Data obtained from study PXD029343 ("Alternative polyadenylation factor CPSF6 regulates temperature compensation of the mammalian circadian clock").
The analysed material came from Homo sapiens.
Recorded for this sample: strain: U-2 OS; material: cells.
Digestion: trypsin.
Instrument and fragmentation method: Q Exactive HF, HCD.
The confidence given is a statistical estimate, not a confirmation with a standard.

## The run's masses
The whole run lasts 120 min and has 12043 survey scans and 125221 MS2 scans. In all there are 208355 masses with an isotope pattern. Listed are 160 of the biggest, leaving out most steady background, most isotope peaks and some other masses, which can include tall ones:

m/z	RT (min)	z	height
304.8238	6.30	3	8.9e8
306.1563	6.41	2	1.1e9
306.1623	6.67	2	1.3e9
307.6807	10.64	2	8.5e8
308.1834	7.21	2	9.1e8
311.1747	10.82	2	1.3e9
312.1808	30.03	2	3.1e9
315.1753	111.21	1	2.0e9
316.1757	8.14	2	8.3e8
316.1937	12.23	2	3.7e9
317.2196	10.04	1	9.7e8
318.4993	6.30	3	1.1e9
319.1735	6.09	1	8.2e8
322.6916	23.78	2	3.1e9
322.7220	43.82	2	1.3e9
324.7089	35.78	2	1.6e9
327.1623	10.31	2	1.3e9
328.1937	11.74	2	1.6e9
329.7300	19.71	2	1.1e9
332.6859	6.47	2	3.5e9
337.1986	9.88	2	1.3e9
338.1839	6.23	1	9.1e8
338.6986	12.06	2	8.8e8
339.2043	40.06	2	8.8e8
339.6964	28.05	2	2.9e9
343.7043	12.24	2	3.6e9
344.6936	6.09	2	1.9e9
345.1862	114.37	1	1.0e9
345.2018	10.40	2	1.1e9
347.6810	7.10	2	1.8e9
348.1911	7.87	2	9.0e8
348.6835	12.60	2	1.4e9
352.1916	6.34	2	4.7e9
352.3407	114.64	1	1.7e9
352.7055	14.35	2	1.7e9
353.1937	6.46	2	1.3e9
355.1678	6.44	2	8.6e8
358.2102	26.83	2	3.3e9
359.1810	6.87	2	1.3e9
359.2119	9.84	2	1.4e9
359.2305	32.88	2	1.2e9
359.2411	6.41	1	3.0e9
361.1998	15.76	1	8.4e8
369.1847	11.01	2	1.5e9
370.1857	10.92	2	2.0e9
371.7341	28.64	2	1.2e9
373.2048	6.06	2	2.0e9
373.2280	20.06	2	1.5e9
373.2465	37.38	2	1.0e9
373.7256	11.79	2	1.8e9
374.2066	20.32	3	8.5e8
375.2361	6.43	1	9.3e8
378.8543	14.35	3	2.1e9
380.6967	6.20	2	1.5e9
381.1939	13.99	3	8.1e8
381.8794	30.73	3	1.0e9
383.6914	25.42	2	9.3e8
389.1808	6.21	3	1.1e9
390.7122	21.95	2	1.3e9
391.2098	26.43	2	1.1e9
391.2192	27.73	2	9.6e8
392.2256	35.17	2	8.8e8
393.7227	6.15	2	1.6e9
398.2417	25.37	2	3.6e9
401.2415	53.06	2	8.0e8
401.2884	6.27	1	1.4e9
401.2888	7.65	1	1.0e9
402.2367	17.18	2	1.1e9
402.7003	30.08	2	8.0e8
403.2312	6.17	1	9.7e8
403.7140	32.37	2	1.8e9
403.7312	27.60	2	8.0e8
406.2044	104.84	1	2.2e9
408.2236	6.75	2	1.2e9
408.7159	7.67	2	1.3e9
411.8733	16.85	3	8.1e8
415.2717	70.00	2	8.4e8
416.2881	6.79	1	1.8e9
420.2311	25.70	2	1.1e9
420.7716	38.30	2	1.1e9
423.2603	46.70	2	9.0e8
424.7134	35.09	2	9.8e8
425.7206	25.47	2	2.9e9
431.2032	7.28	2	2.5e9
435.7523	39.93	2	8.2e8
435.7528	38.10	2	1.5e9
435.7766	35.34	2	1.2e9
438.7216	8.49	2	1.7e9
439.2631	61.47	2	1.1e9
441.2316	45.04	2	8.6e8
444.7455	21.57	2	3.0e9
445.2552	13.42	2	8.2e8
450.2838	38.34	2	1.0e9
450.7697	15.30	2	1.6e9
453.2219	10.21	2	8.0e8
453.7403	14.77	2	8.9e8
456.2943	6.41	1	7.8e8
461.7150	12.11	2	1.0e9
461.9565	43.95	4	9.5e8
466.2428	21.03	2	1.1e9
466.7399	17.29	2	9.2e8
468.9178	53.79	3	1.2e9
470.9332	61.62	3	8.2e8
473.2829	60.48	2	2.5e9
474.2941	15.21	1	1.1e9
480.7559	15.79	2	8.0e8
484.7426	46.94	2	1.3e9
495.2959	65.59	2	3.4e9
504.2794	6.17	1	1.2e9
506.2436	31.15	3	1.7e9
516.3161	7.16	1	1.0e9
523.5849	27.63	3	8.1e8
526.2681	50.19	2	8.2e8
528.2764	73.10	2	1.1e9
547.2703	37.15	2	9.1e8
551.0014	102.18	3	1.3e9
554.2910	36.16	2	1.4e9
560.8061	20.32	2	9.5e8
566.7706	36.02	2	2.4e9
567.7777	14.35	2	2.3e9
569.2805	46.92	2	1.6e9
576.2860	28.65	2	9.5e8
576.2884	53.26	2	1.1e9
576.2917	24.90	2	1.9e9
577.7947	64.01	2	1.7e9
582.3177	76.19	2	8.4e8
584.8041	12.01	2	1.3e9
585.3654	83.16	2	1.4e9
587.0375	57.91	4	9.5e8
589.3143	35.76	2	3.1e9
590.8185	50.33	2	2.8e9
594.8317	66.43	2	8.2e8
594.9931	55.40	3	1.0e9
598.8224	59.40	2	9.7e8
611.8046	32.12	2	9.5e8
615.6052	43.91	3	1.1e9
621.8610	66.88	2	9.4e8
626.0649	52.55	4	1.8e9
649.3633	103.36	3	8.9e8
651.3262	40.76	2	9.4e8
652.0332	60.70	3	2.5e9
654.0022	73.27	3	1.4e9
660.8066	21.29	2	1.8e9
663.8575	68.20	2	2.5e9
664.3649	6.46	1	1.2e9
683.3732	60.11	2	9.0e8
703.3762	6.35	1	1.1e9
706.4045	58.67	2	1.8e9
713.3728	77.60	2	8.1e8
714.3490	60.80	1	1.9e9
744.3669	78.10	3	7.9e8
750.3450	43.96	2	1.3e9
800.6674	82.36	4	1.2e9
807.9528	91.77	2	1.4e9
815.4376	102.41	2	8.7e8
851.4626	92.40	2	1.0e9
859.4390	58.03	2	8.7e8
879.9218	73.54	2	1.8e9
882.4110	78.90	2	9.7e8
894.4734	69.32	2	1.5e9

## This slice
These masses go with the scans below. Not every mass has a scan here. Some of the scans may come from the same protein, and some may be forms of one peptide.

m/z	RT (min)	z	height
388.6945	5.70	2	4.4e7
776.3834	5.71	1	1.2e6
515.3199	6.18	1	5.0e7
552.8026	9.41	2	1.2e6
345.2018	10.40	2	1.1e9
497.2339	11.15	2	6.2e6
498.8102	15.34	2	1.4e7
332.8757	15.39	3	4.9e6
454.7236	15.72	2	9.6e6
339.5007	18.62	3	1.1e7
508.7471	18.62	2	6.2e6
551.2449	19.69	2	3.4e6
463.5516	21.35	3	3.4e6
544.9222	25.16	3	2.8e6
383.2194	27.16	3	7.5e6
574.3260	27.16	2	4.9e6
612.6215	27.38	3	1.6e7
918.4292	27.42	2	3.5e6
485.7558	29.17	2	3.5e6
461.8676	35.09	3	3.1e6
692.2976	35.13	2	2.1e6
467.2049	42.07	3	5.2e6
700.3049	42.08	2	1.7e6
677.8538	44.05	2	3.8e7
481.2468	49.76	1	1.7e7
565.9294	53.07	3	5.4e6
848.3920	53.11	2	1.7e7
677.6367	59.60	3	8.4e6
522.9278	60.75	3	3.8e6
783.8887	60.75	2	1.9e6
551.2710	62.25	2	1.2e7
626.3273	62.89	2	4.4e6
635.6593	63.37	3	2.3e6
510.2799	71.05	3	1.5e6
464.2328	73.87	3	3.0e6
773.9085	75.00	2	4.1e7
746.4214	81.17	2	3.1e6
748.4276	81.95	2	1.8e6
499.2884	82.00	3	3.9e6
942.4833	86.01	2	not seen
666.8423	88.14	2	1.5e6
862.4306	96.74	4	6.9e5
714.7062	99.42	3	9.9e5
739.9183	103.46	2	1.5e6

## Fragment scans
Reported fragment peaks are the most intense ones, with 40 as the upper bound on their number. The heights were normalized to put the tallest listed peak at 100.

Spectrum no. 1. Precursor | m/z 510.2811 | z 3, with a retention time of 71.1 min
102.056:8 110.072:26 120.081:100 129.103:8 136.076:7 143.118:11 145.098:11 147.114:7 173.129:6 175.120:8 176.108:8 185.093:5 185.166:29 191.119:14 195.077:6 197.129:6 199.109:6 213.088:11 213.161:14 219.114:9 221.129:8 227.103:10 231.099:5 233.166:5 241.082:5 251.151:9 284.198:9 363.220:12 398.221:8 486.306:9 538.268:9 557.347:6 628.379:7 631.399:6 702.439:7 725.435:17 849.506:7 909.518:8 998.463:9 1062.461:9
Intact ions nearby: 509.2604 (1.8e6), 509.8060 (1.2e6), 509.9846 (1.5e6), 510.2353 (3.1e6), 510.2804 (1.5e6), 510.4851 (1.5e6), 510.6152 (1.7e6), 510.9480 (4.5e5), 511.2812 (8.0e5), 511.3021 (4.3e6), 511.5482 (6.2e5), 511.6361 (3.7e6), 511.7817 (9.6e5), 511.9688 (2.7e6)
Best match: VIAGLPDLTFM[+15.9949]HAK (fairly confident, 90%)
From: Aftiphilin (AFTPH, Q6ULP2)
Fragment annotation: 110.072 imm. H | 120.081 imm. F | 129.103 y1-H2O | 147.114 y1 | 185.093 internal-PD-CO | 185.166 a2 | 213.088 internal-PD | 213.161 b2 | 284.198 b3 | 538.268 y9^2

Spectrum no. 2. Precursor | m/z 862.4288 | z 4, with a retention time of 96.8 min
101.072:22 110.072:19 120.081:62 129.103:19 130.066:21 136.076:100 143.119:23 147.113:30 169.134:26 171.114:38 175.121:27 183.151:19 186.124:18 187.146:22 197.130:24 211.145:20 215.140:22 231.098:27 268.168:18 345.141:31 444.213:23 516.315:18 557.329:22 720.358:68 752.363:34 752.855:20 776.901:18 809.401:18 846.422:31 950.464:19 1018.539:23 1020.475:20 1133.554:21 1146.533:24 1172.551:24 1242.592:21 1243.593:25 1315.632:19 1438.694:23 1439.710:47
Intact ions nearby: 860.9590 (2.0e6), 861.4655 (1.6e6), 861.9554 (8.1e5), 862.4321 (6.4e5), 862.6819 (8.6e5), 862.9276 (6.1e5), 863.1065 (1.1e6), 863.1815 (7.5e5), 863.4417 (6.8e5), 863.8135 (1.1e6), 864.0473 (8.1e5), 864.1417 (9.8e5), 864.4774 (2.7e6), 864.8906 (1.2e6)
Best match: TENVFVDEPLIHATTYIPLM[+15.9949]DNADSSPVVDK (fairly confident, 90%)
From: Kinectin (KTN1, Q86UP2)
Fragment annotation: 110.072 imm. H | 120.081 imm. F | 129.103 y1-H2O | 136.076 imm. Y | 147.113 y1 | 231.098 b2 | 345.141 b3 | 444.213 b4 | 557.329 y5 | 720.358 y14-CH4SO^2 | 752.363 y14^2 | 846.422 y8 | 1146.533 y11 | 1439.710 y14-CH4SO

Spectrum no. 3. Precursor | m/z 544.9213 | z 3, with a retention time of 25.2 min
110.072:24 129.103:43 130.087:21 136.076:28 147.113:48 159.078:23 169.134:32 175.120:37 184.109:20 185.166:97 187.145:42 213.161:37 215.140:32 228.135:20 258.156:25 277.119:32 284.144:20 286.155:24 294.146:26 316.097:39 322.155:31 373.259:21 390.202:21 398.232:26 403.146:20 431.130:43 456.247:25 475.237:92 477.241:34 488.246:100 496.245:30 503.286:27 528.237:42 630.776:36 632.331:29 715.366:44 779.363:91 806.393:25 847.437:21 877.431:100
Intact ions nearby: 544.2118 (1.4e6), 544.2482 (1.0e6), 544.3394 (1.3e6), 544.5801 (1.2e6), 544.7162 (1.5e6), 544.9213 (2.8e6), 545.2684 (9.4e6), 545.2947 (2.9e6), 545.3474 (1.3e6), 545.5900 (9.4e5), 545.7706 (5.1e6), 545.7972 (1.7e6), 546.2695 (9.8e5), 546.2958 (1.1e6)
Best match: none found

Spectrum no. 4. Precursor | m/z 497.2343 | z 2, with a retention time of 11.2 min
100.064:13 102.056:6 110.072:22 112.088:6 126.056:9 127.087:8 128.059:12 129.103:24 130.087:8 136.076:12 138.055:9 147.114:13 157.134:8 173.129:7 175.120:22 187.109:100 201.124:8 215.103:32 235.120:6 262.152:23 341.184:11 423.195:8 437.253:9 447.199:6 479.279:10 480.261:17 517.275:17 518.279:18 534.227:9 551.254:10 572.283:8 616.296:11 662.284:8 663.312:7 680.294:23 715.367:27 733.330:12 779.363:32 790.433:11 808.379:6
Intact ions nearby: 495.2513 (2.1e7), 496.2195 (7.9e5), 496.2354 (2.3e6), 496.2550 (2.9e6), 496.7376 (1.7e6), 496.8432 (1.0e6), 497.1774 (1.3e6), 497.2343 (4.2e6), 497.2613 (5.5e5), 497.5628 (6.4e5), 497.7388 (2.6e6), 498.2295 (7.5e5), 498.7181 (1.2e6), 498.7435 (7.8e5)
Best match: DVVEQM[+15.9949]EK (confident, 99%)
From: Kinectin (KTN1, Q86UP2)
Fragment annotation: 102.056 imm. E | 129.103 y1-H2O | 130.087 y1-NH3 | 147.114 y1 | 187.109 a2 | 215.103 b2 | 423.195 y3 | 534.227 y4-NH3 | 551.254 y4 | 616.296 y5-CH4SO | 662.284 y5-H2O | 680.294 y5 | 715.367 y6-CH4SO | 779.363 y6

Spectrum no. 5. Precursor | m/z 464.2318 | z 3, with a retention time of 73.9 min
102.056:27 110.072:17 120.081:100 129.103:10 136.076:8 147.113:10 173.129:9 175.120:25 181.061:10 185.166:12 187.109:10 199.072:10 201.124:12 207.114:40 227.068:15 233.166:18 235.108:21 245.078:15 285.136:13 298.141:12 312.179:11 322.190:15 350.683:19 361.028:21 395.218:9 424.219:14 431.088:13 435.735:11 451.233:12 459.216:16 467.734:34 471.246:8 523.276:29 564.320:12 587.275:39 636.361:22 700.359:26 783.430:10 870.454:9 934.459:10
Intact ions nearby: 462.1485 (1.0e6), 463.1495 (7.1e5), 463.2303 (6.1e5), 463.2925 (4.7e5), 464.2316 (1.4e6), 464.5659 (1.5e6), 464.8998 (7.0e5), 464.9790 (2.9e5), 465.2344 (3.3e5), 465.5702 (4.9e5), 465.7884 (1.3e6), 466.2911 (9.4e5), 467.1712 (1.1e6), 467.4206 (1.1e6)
Best match: EDVLSFIQM[+15.9949]HR (confident, 99%)
From: Cap-specific mRNA (nucleoside-2'-O-)-methyltransferase 1 (CMTR1, Q8N1G2)
Fragment annotation: 102.056 a1 | 110.072 imm. H | 120.081 imm. F | 173.129 internal-LS-CO | 175.120 y1 | 201.124 internal-LS | 207.114 internal-SF-CO | 227.068 b2-H2O | 235.108 internal-SF | 245.078 b2 | 312.179 y2 | 350.683 y5^2 | 395.218 y3-CH4SO | 424.219 y6^2 | 435.735 y7-CH4SO^2 | 459.216 y3 | 467.734 y7^2 | 523.276 y4-CH4SO | 587.275 y4 | 636.361 y5-CH4SO | 700.359 y5 | 783.430 y6-CH4SO | 934.459 y7

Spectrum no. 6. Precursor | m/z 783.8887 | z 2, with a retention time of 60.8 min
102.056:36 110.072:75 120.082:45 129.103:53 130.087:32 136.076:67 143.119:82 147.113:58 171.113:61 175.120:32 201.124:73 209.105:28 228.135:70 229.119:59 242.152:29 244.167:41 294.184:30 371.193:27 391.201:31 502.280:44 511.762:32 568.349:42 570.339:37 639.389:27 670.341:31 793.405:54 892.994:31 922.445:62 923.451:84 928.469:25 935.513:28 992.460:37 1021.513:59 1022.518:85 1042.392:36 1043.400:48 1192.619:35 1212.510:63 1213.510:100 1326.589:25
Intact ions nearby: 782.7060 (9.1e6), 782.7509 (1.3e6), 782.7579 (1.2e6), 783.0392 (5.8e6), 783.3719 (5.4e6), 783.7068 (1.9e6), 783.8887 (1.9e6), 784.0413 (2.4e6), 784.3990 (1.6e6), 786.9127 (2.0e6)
Best match: LNYAIFDEGHM[+15.9949]LK (fairly confident, 90%)
From: SWI/SNF-related matrix-associated actin-dependent regulator of chromatin subfamily A containing DEAD/H box 1 (SMARCAD1, Q9H4L7)
Fragment annotation: 102.056 imm. E | 110.072 imm. H | 120.082 imm. F | 129.103 y1-H2O | 130.087 y1-NH3 | 136.076 imm. Y | 147.113 y1 | 228.135 b2 | 391.201 b3 | 992.460 y8

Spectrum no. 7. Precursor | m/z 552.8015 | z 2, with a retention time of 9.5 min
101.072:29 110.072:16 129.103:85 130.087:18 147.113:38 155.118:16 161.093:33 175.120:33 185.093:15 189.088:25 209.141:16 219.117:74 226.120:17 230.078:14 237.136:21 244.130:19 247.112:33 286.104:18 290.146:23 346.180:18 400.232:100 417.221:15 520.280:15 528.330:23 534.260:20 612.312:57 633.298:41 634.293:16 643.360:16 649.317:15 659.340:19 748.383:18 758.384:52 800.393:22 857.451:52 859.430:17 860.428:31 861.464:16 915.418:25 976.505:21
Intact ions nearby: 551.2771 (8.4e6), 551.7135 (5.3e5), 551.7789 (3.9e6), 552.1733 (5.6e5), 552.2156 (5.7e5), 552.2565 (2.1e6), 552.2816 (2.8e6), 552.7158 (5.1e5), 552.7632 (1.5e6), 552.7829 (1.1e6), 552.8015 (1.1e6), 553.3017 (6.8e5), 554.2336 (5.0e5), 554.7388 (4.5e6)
Best match: KDIVEASSQK (confident, 99%)
From: Cap-specific mRNA (nucleoside-2'-O-)-methyltransferase 1 (CMTR1, Q8N1G2)
Fragment annotation: 101.072 imm. Q | 129.103 y1-H2O | 130.087 y1-NH3 | 147.113 y1 | 226.120 b2-H2O | 244.130 b2 | 520.280 y5 | 649.317 y6 | 748.383 y7 | 861.464 y8 | 976.505 y9
Further peaks fit a co-eluting peptide: TSDSTPDPQR (2+), giving 175.120 y1 | 189.088 b2 | 400.232 y3 | 612.312 y5 | 800.393 y7 | 915.418 y8

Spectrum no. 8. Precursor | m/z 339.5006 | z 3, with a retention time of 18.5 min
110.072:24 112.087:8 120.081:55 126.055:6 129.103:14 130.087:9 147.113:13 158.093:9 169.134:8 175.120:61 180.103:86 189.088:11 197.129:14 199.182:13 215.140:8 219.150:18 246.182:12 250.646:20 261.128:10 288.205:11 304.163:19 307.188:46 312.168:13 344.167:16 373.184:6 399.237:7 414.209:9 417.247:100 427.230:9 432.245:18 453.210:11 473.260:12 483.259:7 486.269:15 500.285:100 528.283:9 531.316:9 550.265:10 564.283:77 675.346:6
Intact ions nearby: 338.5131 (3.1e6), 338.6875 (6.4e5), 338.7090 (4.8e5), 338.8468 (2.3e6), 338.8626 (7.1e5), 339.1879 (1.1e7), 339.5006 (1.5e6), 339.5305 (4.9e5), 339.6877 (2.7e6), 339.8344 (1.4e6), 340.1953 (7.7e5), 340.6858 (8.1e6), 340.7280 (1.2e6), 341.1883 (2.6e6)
Best match: SELHLM[+15.9949]DR (fairly confident, 90%)
From: Leucine-rich PPR motif-containing protein, mitochondrial (LRPPRC, P42704)
Fragment annotation: 110.072 imm. H | 112.087 imm. R-NH3 | 158.093 y1-NH3 | 175.120 y1 | 189.088 a2 | 312.168 y5-CH4SO^2 | 344.167 y5^2 | 373.184 y3-CH4SO | 486.269 y4-CH4SO | 550.265 y4

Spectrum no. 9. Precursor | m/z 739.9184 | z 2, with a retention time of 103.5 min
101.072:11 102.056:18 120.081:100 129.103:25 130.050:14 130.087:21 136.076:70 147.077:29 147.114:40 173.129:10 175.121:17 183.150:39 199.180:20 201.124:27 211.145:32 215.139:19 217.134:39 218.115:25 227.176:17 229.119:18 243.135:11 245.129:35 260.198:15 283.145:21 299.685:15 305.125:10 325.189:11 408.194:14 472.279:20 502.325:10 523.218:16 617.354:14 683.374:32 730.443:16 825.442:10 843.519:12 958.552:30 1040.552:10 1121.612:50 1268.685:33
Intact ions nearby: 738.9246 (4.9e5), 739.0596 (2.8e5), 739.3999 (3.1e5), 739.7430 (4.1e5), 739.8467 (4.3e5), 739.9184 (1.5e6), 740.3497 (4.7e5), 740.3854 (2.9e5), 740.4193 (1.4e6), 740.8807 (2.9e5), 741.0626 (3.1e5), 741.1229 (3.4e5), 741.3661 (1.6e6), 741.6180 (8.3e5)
Best match: LPFYDLLDELIK (confident, 99%)
From: E3 SUMO-protein ligase PIAS1 (PIAS1, O75925)
Fragment annotation: 102.056 imm. E | 120.081 imm. F | 129.103 y1-H2O | 130.087 y1-NH3 | 136.076 imm. Y | 147.114 y1 | 183.150 a2 | 199.180 internal-LL-CO | 201.124 internal-DL-CO | 211.145 b2 | 215.139 internal-EL-CO | 217.134 internal-PF-CO | 227.176 internal-LL | 229.119 internal-DL | 243.135 internal-EL | 245.129 internal-PF | 260.198 y2 | 408.194 internal-PFY | 502.325 y4 | 523.218 internal-PFYD | 617.354 y5 | 683.374 y11^2 | 730.443 y6 | 843.519 y7 | 958.552 y8 | 1121.612 y9 | 1268.685 y10

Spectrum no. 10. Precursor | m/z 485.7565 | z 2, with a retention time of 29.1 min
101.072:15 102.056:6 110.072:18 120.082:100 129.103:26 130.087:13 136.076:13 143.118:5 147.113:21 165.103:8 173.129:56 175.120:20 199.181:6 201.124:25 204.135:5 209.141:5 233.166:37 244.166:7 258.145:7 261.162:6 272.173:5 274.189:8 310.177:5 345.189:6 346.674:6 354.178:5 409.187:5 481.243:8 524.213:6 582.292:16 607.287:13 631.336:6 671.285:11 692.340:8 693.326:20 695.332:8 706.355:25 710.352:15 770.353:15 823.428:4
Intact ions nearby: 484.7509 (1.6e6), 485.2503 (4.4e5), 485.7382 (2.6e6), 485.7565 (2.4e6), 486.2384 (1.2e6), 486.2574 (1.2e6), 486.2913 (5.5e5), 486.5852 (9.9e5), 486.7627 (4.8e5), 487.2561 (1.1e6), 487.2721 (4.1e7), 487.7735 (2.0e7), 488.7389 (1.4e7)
Best match: FLQTGNYK (confident, 99%)
From: Leucine-rich PPR motif-containing protein, mitochondrial (LRPPRC, P42704)
Fragment annotation: 101.072 imm. Q | 120.082 imm. F | 129.103 y1-H2O | 130.087 y1-NH3 | 136.076 imm. Y | 147.113 y1 | 233.166 a2 | 261.162 b2 | 310.177 y2 | 346.674 y6-H2O^2 | 481.243 y4 | 582.292 y5 | 692.340 y6-H2O | 693.326 y6-NH3 | 710.352 y6 | 823.428 y7

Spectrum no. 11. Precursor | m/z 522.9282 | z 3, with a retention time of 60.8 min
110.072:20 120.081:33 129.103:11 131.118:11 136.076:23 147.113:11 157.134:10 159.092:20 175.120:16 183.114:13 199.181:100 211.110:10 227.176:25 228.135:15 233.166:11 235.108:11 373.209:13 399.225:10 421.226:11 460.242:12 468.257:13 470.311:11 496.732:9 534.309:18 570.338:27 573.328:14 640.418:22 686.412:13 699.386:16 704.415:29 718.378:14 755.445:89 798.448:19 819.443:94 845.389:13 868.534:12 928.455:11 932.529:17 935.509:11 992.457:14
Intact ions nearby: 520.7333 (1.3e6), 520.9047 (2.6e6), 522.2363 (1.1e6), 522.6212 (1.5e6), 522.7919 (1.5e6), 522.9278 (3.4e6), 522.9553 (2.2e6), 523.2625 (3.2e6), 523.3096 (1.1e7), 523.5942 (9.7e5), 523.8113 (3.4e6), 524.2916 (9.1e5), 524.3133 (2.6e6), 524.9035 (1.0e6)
The same neutral mass as scan 6, at another charge and at about the same time. Recurring here: that scan's b2, y1 and y8.
Best match: LNYAIFDEGHM[+15.9949]LK (fairly confident, 90%)
From: SWI/SNF-related matrix-associated actin-dependent regulator of chromatin subfamily A containing DEAD/H box 1 (SMARCAD1, Q9H4L7)
Fragment annotation: 110.072 imm. H | 120.081 imm. F | 129.103 y1-H2O | 136.076 imm. Y | 147.113 y1 | 211.110 b2-NH3 | 228.135 b2 | 496.732 y8^2 | 845.389 y7 | 928.455 y8-CH4SO | 992.457 y8
Further peaks fit a co-eluting peptide: IIDGLLVM[+15.9949]R (2+), giving 175.120 y1 | 227.176 b2 | 399.225 b4 | 421.226 y3 | 534.309 y4 | 704.415 y6 | 819.443 y7 | 932.529 y8

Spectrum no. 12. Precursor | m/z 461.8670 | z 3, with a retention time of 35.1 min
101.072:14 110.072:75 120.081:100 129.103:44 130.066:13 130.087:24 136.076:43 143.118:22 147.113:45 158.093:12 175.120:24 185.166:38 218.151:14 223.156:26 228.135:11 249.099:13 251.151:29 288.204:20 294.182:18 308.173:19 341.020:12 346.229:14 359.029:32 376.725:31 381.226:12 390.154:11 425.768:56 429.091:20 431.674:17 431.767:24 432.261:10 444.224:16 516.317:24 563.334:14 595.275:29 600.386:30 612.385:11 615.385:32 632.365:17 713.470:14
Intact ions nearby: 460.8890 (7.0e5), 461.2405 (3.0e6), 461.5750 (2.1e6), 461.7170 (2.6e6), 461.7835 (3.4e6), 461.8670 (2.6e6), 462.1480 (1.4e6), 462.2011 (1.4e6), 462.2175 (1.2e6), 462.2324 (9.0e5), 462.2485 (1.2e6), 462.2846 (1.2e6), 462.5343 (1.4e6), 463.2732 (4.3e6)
Best match: QHSSDSFDDAFK (fairly confident, 90%)
From: Cap-specific mRNA (nucleoside-2'-O-)-methyltransferase 1 (CMTR1, Q8N1G2)
Fragment annotation: 101.072 a1 | 110.072 imm. H | 120.081 imm. F | 129.103 y1-H2O | 130.087 y1-NH3 | 147.113 y1 | 249.099 b2-NH3 | 294.182 y2 | 595.275 y5

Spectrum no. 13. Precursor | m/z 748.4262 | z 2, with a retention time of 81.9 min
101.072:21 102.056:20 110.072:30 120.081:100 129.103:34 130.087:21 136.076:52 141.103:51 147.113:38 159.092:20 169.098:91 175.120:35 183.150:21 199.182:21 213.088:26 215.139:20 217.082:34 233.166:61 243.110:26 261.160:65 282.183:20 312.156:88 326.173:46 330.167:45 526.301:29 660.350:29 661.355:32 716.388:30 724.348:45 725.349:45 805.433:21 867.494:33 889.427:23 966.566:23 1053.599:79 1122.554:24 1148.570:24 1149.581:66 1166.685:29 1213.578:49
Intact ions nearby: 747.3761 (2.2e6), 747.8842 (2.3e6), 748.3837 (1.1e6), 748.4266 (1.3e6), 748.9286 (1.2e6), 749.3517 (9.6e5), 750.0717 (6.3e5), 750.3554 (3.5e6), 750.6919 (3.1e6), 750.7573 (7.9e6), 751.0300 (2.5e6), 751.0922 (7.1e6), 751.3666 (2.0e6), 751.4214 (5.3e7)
Best match: DTLLSVEIVHELK (confident, 99%)
From: Cap-specific mRNA (nucleoside-2'-O-)-methyltransferase 1 (CMTR1, Q8N1G2)
Fragment annotation: 102.056 imm. E | 110.072 imm. H | 129.103 y1-H2O | 130.087 y1-NH3 | 147.113 y1 | 217.082 b2 | 312.156 b3-H2O | 330.167 b3 | 526.301 y4 | 867.494 y7 | 966.566 y8 | 1053.599 y9 | 1166.685 y10

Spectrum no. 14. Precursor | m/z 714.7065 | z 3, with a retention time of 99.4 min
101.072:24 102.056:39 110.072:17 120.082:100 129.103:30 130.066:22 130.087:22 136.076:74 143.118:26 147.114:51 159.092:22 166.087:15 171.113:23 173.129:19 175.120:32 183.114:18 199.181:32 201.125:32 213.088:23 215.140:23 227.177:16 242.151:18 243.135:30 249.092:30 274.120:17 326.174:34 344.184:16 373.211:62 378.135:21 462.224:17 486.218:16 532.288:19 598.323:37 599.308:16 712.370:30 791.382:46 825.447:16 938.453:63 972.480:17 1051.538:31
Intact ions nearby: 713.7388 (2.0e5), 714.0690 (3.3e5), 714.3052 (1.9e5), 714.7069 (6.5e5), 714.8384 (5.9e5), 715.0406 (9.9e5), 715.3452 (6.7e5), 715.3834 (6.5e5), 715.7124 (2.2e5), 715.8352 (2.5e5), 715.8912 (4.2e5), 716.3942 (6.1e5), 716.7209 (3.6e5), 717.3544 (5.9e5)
Best match: ETLISWLQAQM[+15.9949]LNPQPEK (fairly confident, 90%)
From: Exportin-T (XPOT, O43592)
Fragment annotation: 101.072 imm. Q | 102.056 a1 | 129.103 y1-H2O | 130.066 y2-NH3^2 | 130.087 y1-NH3 | 147.114 y1 | 159.092 imm. W | 213.088 b2-H2O | 326.174 b3-H2O | 344.184 b3 | 373.211 y3 | 598.323 y5 | 712.370 y6 | 791.382 y13-NH3^2 | 825.447 y7 | 972.480 y8

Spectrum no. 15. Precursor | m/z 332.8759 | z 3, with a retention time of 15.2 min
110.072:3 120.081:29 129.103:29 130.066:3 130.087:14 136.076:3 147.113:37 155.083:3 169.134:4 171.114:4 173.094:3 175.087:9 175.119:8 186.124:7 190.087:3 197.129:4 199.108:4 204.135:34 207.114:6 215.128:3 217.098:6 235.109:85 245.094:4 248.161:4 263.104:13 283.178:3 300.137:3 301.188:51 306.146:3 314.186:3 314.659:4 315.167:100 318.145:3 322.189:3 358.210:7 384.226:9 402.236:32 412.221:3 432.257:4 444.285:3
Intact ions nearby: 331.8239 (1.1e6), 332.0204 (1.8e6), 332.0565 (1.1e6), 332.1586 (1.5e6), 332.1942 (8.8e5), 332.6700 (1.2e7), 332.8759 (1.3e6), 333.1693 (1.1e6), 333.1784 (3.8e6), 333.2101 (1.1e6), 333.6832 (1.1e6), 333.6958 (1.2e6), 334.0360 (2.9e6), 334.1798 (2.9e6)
Best match: KVEPVPVTK (fairly confident, 90%)
From: Kinectin (KTN1, Q86UP2)
Fragment annotation: 129.103 y1-H2O | 130.087 y1-NH3 | 147.113 y1 | 248.161 y2 | 444.285 y4

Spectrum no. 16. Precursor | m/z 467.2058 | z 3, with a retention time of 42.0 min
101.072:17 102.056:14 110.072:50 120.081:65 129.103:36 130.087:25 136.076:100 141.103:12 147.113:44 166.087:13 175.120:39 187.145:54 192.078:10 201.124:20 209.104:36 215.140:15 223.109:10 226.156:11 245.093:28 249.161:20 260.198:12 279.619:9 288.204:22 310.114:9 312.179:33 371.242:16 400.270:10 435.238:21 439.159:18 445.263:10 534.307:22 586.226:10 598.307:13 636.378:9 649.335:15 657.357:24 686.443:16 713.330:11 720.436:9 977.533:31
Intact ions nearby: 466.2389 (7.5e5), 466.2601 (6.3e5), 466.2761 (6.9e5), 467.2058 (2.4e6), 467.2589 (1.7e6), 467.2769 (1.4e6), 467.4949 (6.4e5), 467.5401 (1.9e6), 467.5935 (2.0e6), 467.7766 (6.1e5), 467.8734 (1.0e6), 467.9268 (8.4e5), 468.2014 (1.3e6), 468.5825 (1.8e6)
Best match: GDHEFTDYM[+15.9949]IR (confident, 99%)
From: Cap-specific mRNA (nucleoside-2'-O-)-methyltransferase 1 (CMTR1, Q8N1G2)
Fragment annotation: 102.056 imm. E | 110.072 imm. H | 120.081 imm. F | 136.076 imm. Y | 175.120 y1 | 288.204 y2 | 310.114 b3 | 371.242 y3-CH4SO | 435.238 y3 | 439.159 b4 | 534.307 y4-CH4SO | 586.226 b5 | 598.307 y4 | 649.335 y5-CH4SO | 713.330 y5

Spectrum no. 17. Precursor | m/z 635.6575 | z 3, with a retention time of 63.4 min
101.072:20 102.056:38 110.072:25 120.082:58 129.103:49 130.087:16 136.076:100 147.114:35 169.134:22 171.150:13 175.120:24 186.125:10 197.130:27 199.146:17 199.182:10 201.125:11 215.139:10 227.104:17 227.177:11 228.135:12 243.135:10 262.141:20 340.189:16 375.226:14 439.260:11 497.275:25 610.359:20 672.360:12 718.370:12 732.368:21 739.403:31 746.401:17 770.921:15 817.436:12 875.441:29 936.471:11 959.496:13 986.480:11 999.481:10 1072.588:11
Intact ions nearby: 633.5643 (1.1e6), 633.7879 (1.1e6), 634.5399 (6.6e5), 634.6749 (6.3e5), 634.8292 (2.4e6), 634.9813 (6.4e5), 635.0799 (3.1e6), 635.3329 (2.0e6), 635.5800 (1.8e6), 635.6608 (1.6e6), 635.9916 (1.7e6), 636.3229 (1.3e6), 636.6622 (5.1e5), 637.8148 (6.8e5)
Best match: DGKPVIEYQEEELLDK (confident, 99%)
From: Vacuolar fusion protein CCZ1 homolog (CCZ1, P86791)
Fragment annotation: 101.072 imm. Q | 102.056 imm. E | 129.103 y1-H2O | 130.087 y1-NH3 | 136.076 imm. Y | 147.114 y1 | 262.141 y2 | 375.226 y3 | 439.260 internal-PVIE | 497.275 b5 | 610.359 b6 | 739.403 b7 | 746.401 y6 | 875.441 y7 | 986.480 y8-NH3

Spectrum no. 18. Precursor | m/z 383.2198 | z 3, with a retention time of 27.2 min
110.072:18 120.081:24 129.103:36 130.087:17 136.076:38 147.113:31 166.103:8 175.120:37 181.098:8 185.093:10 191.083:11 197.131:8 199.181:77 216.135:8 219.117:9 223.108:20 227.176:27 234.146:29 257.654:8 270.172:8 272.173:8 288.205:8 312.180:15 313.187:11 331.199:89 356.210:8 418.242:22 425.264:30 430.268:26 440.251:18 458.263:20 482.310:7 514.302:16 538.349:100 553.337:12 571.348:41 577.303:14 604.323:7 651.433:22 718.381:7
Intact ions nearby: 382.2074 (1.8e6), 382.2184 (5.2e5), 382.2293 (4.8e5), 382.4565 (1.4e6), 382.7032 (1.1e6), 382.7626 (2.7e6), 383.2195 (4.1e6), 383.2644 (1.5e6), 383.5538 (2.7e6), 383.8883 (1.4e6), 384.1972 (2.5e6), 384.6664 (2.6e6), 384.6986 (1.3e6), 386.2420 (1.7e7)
Best match: KVETLM[+15.9949]VPSK (confident, 99%)
From: Kinectin (KTN1, Q86UP2)
Fragment annotation: 129.103 y1-H2O | 130.087 y1-NH3 | 147.113 y1 | 166.103 y3^2 | 216.135 y2-H2O | 234.146 y2 | 313.187 y3-H2O | 331.199 y3 | 430.268 y4 | 440.251 b4-H2O | 458.263 b4 | 553.337 b5-H2O | 571.348 b5 | 577.303 y5 | 718.381 b6

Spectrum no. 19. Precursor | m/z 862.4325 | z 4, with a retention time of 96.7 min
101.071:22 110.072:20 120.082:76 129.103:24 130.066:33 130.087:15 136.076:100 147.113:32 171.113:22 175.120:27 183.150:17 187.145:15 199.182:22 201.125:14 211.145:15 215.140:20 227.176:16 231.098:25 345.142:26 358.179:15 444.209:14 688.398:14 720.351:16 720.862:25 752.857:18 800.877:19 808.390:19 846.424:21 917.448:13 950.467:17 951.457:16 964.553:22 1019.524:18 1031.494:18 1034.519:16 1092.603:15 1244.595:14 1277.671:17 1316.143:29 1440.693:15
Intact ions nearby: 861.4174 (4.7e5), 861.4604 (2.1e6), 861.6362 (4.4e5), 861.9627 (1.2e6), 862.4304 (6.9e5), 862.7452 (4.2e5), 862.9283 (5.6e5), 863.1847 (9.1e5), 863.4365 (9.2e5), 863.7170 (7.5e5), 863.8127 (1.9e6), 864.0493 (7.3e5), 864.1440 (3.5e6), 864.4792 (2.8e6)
The same precursor as scan 2 and at about the same time. Shared peaks include scan 2's b2, b3, b4, y1 and y8.
Best match: TENVFVDEPLIHATTYIPLM[+15.9949]DNADSSPVVDK (tentative, 60%)
From: Kinectin (KTN1, Q86UP2), if the peptide is right
Fragment annotation: 110.072 imm. H | 120.082 imm. F | 129.103 y1-H2O | 130.087 y1-NH3 | 136.076 imm. Y | 147.113 y1 | 231.098 b2 | 345.142 b3 | 358.179 internal-PLM[+15.9949] | 444.209 b4 | 846.424 y8 | 917.448 y9 | 1031.494 y10

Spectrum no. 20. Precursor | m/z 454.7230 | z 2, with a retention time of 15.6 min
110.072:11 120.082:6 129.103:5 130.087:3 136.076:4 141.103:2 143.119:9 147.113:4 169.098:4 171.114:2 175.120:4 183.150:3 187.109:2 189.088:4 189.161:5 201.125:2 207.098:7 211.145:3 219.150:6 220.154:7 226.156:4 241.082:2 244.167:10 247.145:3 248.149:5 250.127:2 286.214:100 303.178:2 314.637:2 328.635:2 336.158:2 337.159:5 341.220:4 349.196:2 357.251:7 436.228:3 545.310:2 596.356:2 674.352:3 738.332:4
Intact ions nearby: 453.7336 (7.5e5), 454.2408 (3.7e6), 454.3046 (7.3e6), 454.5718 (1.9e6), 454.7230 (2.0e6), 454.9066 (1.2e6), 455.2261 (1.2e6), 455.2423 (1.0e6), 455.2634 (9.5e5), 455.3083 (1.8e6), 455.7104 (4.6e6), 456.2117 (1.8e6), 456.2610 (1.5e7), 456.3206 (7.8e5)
Best match: AVDSEYPK (fairly confident, 90%)
From: Matrix metalloproteinase-14 (MMP14, P50281)
Fragment annotation: 129.103 y1-H2O | 130.087 y1-NH3 | 136.076 imm. Y | 143.119 a2 | 147.113 y1 | 171.114 b2 | 226.156 y2-H2O | 244.167 y2 | 738.332 y6

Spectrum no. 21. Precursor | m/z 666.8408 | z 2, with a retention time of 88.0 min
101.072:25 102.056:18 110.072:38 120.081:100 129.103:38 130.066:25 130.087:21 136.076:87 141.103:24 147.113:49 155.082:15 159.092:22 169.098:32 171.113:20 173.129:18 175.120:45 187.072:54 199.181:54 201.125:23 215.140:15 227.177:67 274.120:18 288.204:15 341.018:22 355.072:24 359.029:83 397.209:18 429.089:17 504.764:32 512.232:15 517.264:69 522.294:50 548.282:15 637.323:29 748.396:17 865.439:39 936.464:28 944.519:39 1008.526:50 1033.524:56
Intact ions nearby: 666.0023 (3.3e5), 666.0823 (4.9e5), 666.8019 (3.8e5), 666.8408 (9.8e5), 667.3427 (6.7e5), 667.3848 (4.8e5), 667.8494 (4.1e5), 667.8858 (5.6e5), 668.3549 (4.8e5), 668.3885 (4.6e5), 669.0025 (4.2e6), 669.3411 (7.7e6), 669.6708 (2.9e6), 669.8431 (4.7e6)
Best match: EGIPALDN[+0.9840]FLDK (confident, 99%)
From: Elongation factor 2 (EEF2, P13639)
Fragment annotation: 102.056 a1 | 120.081 imm. F | 129.103 y1-H2O | 130.087 y1-NH3 | 147.113 y1 | 187.072 b2 | 397.209 b4 | 517.264 y9^2 | 522.294 y4 | 637.323 y5 | 865.439 y7 | 936.464 y8 | 1033.524 y9

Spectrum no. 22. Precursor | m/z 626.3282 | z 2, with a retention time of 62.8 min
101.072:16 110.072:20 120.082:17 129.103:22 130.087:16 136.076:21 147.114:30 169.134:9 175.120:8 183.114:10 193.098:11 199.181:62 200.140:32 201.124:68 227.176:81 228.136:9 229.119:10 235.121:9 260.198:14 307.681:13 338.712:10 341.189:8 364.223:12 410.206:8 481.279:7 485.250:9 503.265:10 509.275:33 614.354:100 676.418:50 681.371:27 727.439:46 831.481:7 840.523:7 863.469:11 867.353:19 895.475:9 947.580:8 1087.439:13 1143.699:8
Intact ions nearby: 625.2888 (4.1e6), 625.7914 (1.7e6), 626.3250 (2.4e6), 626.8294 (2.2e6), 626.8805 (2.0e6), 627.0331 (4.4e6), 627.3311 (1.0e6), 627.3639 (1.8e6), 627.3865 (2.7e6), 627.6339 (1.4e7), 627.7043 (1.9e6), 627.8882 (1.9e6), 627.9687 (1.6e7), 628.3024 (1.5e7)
Best match: DIQNM[+15.9949]NFLLK (fairly confident, 90%)
From: Kinectin (KTN1, Q86UP2)
Fragment annotation: 101.072 imm. Q | 120.082 imm. F | 129.103 y1-H2O | 130.087 y1-NH3 | 147.114 y1 | 201.124 a2 | 229.119 b2 | 260.198 y2 | 895.475 y7

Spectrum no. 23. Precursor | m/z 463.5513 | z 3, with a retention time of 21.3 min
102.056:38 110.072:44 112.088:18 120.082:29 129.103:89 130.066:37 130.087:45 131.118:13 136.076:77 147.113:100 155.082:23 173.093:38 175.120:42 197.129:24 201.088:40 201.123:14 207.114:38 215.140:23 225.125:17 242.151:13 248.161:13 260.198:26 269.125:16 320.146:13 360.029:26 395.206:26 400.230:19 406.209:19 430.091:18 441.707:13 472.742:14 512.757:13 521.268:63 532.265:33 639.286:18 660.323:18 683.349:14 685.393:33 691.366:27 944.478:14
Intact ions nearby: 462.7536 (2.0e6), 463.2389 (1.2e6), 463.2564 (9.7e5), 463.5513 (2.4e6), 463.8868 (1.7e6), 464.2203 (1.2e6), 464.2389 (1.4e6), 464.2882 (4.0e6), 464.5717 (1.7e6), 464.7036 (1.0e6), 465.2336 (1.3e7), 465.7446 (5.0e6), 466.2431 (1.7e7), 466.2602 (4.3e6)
Best match: AEM[+15.9949]PGNLQHYGR (confident, 99%)
From: Vacuolar fusion protein CCZ1 homolog (CCZ1, P86791)
Fragment annotation: 102.056 imm. E | 110.072 imm. H | 112.088 imm. R-NH3 | 136.076 imm. Y | 173.093 a2 | 175.120 y1 | 201.088 b2 | 269.125 internal-PGN | 395.206 y3 | 472.742 y8^2 | 512.757 y9-NH3^2 | 521.268 y9^2 | 532.265 y4 | 660.323 y5 | 944.478 y8

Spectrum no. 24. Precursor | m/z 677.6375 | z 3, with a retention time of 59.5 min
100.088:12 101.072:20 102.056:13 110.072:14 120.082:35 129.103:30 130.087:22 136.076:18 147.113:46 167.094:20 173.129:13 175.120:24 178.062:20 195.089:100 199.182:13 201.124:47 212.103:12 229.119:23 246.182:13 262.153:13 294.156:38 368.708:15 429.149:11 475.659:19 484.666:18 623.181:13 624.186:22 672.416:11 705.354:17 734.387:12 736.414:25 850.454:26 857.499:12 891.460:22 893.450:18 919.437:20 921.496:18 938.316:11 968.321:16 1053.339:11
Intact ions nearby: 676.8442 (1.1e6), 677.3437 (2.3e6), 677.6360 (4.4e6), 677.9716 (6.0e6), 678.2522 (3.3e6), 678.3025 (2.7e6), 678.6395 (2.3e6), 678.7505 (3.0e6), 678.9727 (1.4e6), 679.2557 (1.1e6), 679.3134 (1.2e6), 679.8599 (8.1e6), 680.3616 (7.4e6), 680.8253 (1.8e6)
Best match: GHVFEESQVAGTPM[+15.9949]FVVK with an iron(III) ion in place of three protons (+52.911 Da); the site is not settled (tentative, 40%)
From: Elongation factor 2 (EEF2, P13639), if the peptide is right
Fragment annotation: 101.072 imm. Q | 102.056 imm. E | 110.072 imm. H | 120.082 imm. F | 129.103 y1-H2O | 130.087 y1-NH3 | 147.113 y1 | 167.094 a2 | 173.129 y3^2 | 195.089 b2 | 246.182 y2 | 294.156 b3 | 368.708 y6^2 | 623.181 b5 | 672.416 y6-CH4SO | 736.414 y6

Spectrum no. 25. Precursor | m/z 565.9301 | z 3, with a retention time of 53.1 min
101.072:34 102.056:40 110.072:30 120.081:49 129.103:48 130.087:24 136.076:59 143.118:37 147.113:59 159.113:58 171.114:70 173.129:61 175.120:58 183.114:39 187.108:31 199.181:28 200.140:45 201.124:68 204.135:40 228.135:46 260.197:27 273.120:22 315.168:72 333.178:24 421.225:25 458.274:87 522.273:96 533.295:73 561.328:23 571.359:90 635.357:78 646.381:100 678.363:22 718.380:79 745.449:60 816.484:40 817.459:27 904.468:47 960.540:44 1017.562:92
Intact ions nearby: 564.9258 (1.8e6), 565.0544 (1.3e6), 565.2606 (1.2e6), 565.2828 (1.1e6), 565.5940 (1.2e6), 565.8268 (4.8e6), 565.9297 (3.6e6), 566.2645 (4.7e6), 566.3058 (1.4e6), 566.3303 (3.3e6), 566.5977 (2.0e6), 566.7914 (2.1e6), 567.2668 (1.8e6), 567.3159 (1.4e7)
Best match: AGDM[+15.9949]ENAENILTVM[+15.9949]R (fairly confident, 90%)
From: Leucine-rich PPR motif-containing protein, mitochondrial (LRPPRC, P42704)
Fragment annotation: 101.072 a2 | 102.056 imm. E | 175.120 y1 | 421.225 y3 | 458.274 y4-CH4SO | 522.273 y4 | 571.359 y5-CH4SO | 635.357 y5

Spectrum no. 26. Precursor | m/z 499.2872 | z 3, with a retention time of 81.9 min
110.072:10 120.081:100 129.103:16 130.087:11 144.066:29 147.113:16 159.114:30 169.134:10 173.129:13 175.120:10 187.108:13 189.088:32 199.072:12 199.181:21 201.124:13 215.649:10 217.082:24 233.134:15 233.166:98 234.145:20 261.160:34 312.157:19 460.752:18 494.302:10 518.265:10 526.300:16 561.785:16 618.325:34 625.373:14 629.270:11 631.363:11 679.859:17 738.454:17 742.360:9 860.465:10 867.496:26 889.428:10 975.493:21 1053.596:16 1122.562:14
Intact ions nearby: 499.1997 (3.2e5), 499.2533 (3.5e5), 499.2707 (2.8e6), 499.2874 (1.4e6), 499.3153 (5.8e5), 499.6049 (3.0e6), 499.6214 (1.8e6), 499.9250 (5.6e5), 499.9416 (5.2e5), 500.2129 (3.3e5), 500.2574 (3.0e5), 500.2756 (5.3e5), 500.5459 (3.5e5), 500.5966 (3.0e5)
Same neutral mass as scan 13, in a different charge state and at about the same time. Shared peaks include scan 13's b2, y1, y4, y7 and y9.
Best match: DTLLSVEIVHELK (confident, 99%)
From: Cap-specific mRNA (nucleoside-2'-O-)-methyltransferase 1 (CMTR1, Q8N1G2)
Fragment annotation: 110.072 imm. H | 129.103 y1-H2O | 130.087 y1-NH3 | 147.113 y1 | 189.088 a2 | 199.072 b2-H2O | 217.082 b2 | 312.157 b3-H2O | 526.300 y4 | 625.373 y5 | 738.454 y6 | 867.496 y7 | 1053.596 y9
Further peaks fit a co-eluting peptide: IFLFDTQHFISK (3+), giving 234.145 y2 | 261.160 b2 | 494.302 y4 | 631.363 y5 | 860.465 y7 | 975.493 y8 | 1122.562 y9

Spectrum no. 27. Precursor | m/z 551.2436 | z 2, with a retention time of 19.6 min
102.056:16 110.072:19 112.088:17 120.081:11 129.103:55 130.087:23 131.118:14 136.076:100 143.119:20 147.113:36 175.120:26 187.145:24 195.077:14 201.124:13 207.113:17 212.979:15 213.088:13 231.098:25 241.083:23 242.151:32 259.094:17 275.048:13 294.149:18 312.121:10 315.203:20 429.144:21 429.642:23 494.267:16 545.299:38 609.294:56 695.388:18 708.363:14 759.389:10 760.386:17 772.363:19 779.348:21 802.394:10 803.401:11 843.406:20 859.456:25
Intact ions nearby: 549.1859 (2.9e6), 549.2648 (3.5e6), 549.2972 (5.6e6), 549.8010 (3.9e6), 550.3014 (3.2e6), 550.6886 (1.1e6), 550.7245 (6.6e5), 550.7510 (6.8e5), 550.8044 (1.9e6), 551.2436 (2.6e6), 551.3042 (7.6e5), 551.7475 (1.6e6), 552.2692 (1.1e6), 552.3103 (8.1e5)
Best match: EEAYN[+0.9840]SLM[+15.9949]K (confident, 99%)
From: Leucine-rich PPR motif-containing protein, mitochondrial (LRPPRC, P42704)
Fragment annotation: 102.056 a1 | 129.103 y1-H2O | 130.087 y1-NH3 | 136.076 imm. Y | 147.113 y1 | 201.124 internal-SL | 231.098 a2 | 241.083 b2-H2O | 259.094 b2 | 294.149 y2 | 312.121 b3-H2O | 494.267 y4 | 545.299 y5-CH4SO | 609.294 y5 | 708.363 y6-CH4SO | 772.363 y6

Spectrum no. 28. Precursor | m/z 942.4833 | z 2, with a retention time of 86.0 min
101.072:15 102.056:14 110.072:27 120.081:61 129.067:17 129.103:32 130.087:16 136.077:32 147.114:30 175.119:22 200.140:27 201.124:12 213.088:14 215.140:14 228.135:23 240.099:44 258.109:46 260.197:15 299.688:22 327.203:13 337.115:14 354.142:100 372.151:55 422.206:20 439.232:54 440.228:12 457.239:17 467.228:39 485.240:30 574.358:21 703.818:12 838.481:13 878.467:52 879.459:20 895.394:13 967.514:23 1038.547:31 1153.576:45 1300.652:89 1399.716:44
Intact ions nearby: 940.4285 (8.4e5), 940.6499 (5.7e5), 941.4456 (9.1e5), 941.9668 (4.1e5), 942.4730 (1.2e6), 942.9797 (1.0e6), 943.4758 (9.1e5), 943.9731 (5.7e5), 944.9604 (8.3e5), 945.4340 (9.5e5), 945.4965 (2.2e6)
Best match: EQNIVFN[+0.9840]AETYSNLIK (confident, 99%)
From: Leucine-rich PPR motif-containing protein, mitochondrial (LRPPRC, P42704)
Fragment annotation: 101.072 imm. Q | 102.056 a1 | 120.081 imm. F | 129.103 y1-H2O | 130.087 y1-NH3 | 136.077 imm. Y | 147.114 y1 | 200.140 internal-NI-CO | 228.135 internal-NI | 240.099 b2-H2O | 258.109 b2 | 260.197 y2 | 327.203 internal-NIV | 354.142 b3-H2O | 372.151 b3 | 457.239 a4 | 467.228 b4-H2O | 485.240 b4 | 574.358 y5 | 838.481 y7 | 967.514 y8 | 1038.547 y9 | 1153.576 y10 | 1300.652 y11 | 1399.716 y12

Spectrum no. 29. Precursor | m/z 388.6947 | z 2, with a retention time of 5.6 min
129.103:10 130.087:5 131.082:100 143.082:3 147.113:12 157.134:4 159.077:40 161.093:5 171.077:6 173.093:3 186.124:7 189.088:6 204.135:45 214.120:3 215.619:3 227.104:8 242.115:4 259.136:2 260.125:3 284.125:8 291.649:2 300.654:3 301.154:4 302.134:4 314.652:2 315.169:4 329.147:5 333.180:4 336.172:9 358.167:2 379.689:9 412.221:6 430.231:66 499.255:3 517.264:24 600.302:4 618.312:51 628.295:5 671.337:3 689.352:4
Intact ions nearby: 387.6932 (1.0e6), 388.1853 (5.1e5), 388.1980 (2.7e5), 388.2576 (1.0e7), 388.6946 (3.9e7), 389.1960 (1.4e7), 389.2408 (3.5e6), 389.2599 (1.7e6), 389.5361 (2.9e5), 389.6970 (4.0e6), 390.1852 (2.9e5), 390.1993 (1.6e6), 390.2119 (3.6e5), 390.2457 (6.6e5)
Best match: SATSPEGK (confident, 99%)
From: Elongation factor 2 (EEF2, P13639)
Fragment annotation: 129.103 y1-H2O | 130.087 y1-NH3 | 131.082 a2 | 147.113 y1 | 159.077 b2 | 161.093 internal-TS-CO | 171.077 internal-TS-H2O | 173.093 internal-AT | 186.124 y2-H2O | 189.088 internal-TS | 204.135 y2 | 215.619 y4^2 | 227.104 internal-PE | 242.115 b3-H2O | 259.136 y5^2 | 260.125 b3 | 284.125 internal-PEG | 300.654 y6-H2O^2 | 315.169 y3-H2O | 329.147 b4-H2O | 333.180 y3 | 336.172 y7-H2O^2 | 379.689 precursor-H2O^2 | 412.221 y4-H2O | 430.231 y4 | 499.255 y5-H2O | 517.264 y5 | 600.302 y6-H2O | 618.312 y6 | 671.337 y7-H2O | 689.352 y7

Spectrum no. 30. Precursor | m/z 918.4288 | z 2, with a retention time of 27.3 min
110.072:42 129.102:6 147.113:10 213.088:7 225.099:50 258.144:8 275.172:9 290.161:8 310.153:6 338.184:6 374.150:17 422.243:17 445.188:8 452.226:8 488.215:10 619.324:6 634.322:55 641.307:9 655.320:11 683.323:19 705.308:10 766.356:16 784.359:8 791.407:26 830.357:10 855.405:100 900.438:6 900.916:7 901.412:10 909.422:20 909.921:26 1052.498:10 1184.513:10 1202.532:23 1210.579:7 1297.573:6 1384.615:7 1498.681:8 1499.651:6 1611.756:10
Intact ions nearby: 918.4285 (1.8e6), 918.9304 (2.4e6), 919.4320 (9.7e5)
Best match: HSLNSSSASTTEPDFQK (confident, 99%)
From: Leucine-rich PPR motif-containing protein, mitochondrial (LRPPRC, P42704)
Fragment annotation: 110.072 imm. H | 129.102 y1-H2O | 147.113 y1 | 213.088 internal-PD | 225.099 b2 | 258.144 y2-NH3 | 275.172 y2 | 338.184 b3 | 422.243 y3 | 452.226 b4 | 488.215 internal-PDFQ | 634.322 y5 | 766.356 b8-H2O | 784.359 b8 | 909.422 precursor-H2O^2 | 909.921 precursor-NH3^2 | 1052.498 y9 | 1184.513 b12-H2O | 1202.532 b12 | 1384.615 y13 | 1498.681 y14 | 1611.756 y15

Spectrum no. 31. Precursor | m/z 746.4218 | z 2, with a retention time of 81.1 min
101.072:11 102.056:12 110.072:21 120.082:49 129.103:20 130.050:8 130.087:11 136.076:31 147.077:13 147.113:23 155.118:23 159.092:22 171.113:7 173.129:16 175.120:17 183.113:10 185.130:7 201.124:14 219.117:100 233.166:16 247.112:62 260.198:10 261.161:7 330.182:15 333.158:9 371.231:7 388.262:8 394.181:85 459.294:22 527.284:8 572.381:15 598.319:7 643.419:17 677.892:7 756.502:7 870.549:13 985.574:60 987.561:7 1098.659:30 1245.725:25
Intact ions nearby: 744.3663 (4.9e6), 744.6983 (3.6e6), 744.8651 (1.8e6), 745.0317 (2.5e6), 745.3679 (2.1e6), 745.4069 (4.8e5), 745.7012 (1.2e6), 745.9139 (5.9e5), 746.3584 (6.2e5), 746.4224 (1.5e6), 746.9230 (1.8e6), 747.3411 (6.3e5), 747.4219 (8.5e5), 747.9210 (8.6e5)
Best match: M[+15.9949]VFIN[+0.9840]NIALAQIK (fairly confident, 95%)
From: Leucine-rich PPR motif-containing protein, mitochondrial (LRPPRC, P42704)
Fragment annotation: 101.072 imm. Q | 120.082 imm. F | 129.103 y1-H2O | 130.087 y1-NH3 | 147.113 y1 | 183.113 b2-CH4SO | 185.130 internal-IA | 219.117 a2 | 233.166 internal-FI-CO | 247.112 b2 | 260.198 y2 | 261.161 internal-FI | 330.182 b3-CH4SO | 371.231 y3-NH3 | 388.262 y3 | 394.181 b3 | 459.294 y4 | 572.381 y5 | 643.419 y6 | 756.502 y7 | 870.549 y8 | 985.574 y9 | 1098.659 y10 | 1245.725 y11

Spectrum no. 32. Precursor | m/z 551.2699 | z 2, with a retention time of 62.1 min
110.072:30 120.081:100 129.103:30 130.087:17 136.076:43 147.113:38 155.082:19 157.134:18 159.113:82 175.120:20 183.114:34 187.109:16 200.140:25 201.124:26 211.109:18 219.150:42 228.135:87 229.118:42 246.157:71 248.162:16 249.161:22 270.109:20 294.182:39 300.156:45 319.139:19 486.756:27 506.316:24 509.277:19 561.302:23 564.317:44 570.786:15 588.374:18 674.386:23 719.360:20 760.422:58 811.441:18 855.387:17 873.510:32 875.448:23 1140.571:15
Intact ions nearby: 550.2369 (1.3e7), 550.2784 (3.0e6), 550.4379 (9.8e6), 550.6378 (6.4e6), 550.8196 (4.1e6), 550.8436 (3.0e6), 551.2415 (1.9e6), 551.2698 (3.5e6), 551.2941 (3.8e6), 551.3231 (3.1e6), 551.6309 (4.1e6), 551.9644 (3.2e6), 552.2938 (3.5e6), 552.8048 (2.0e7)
Best match: VFDAIM[+15.9949]N[+0.9840]FK (tentative, 50%)
From: Elongation factor 2 (EEF2, P13639), if the peptide is right
Fragment annotation: 120.081 imm. F | 129.103 y1-H2O | 130.087 y1-NH3 | 147.113 y1 | 219.150 a2 | 270.109 y4-NH3^2 | 294.182 y2 | 300.156 internal-DAI | 855.387 y7

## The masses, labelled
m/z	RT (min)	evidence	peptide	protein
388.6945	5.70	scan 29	SATSPEGK	EEF2
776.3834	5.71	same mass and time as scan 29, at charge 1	SATSPEGK	EEF2
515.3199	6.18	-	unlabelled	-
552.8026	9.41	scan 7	KDIVEASSQK	CMTR1
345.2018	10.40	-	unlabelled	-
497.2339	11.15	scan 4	DVVEQM[+15.9949]EK	KTN1
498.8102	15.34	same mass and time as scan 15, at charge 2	KVEPVPVTK	KTN1
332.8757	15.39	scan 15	KVEPVPVTK	KTN1
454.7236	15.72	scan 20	AVDSEYPK	MMP14
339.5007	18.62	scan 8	SELHLM[+15.9949]DR	LRPPRC
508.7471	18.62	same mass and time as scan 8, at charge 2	SELHLM[+15.9949]DR	LRPPRC
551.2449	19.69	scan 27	EEAYN[+0.9840]SLM[+15.9949]K	LRPPRC
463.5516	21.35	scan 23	AEM[+15.9949]PGNLQHYGR	CCZ1
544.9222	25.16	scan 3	unlabelled	-
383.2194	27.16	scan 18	KVETLM[+15.9949]VPSK	KTN1
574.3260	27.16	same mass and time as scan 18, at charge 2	KVETLM[+15.9949]VPSK	KTN1
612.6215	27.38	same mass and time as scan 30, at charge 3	HSLNSSSASTTEPDFQK	LRPPRC
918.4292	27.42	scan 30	HSLNSSSASTTEPDFQK	LRPPRC
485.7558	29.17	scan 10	FLQTGNYK	LRPPRC
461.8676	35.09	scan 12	QHSSDSFDDAFK	CMTR1
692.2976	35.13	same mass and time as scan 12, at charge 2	QHSSDSFDDAFK	CMTR1
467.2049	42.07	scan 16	GDHEFTDYM[+15.9949]IR	CMTR1
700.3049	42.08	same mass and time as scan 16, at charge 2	GDHEFTDYM[+15.9949]IR	CMTR1
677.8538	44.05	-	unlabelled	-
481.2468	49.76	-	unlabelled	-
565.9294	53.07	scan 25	AGDM[+15.9949]ENAENILTVM[+15.9949]R	LRPPRC
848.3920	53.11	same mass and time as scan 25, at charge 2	AGDM[+15.9949]ENAENILTVM[+15.9949]R	LRPPRC
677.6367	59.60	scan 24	GHVFEESQVAGTPM[+15.9949]FVVK and an iron(III) ion in place of three protons (+52.911 Da), position not fixed by the fragments (only a guess)	EEF2, if the peptide is right
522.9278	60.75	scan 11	LNYAIFDEGHM[+15.9949]LK	SMARCAD1
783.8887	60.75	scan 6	LNYAIFDEGHM[+15.9949]LK	SMARCAD1
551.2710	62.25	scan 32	VFDAIM[+15.9949]N[+0.9840]FK (uncertain)	EEF2, if the peptide is right
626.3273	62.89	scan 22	DIQNM[+15.9949]NFLLK	KTN1
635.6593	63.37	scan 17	DGKPVIEYQEEELLDK	CCZ1
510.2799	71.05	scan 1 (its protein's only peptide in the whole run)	VIAGLPDLTFM[+15.9949]HAK	AFTPH (rests on one peptide)
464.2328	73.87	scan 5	EDVLSFIQM[+15.9949]HR	CMTR1
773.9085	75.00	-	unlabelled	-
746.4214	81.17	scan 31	M[+15.9949]VFIN[+0.9840]NIALAQIK	LRPPRC
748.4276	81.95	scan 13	DTLLSVEIVHELK	CMTR1
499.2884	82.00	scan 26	DTLLSVEIVHELK	CMTR1
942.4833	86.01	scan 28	EQNIVFN[+0.9840]AETYSNLIK	LRPPRC
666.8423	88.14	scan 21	EGIPALDN[+0.9840]FLDK	EEF2
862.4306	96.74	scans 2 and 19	TENVFVDEPLIHATTYIPLM[+15.9949]DNADSSPVVDK	KTN1
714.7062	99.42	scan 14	ETLISWLQAQM[+15.9949]LNPQPEK	XPOT
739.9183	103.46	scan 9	LPFYDLLDELIK	PIAS1

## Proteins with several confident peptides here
- Scans 2, 4, 15, 18 and 22: 5 peptides of Kinectin (KTN1, Q86UP2). These scans cover residues 142-150, 180-189, 218-248, 639-648 and 728-735 of its 1357 residues. Scan 19 may belong here too.
- Scans 5, 7, 12, 13, 16 and 26: 5 peptides of Cap-specific mRNA (nucleoside-2'-O-)-methyltransferase 1 (CMTR1, Q8N1G2). These scans cover residues 61-72, 114-123, 488-498, 634-646 and 824-834 of its 835 residues.
- Scans 8, 10, 25, 27, 28, 30 and 31: 7 peptides of Leucine-rich PPR motif-containing protein, mitochondrial (LRPPRC, P42704). These scans cover residues 245-259, 296-303, 898-905, 1021-1037, 1060-1075, 1177-1189 and 1318-1326 of its 1394 residues.
- Scans 17 and 23: 2 peptides of Vacuolar fusion protein CCZ1 homolog (CCZ1, P86791). These scans cover residues 117-132 and 270-281 of its 482 residues.
- Scans 21 and 29: 2 peptides of Elongation factor 2 (EEF2, P13639). These scans cover residues 276-283 and 846-857 of its 858 residues. Scans 24 and 32 may belong here too.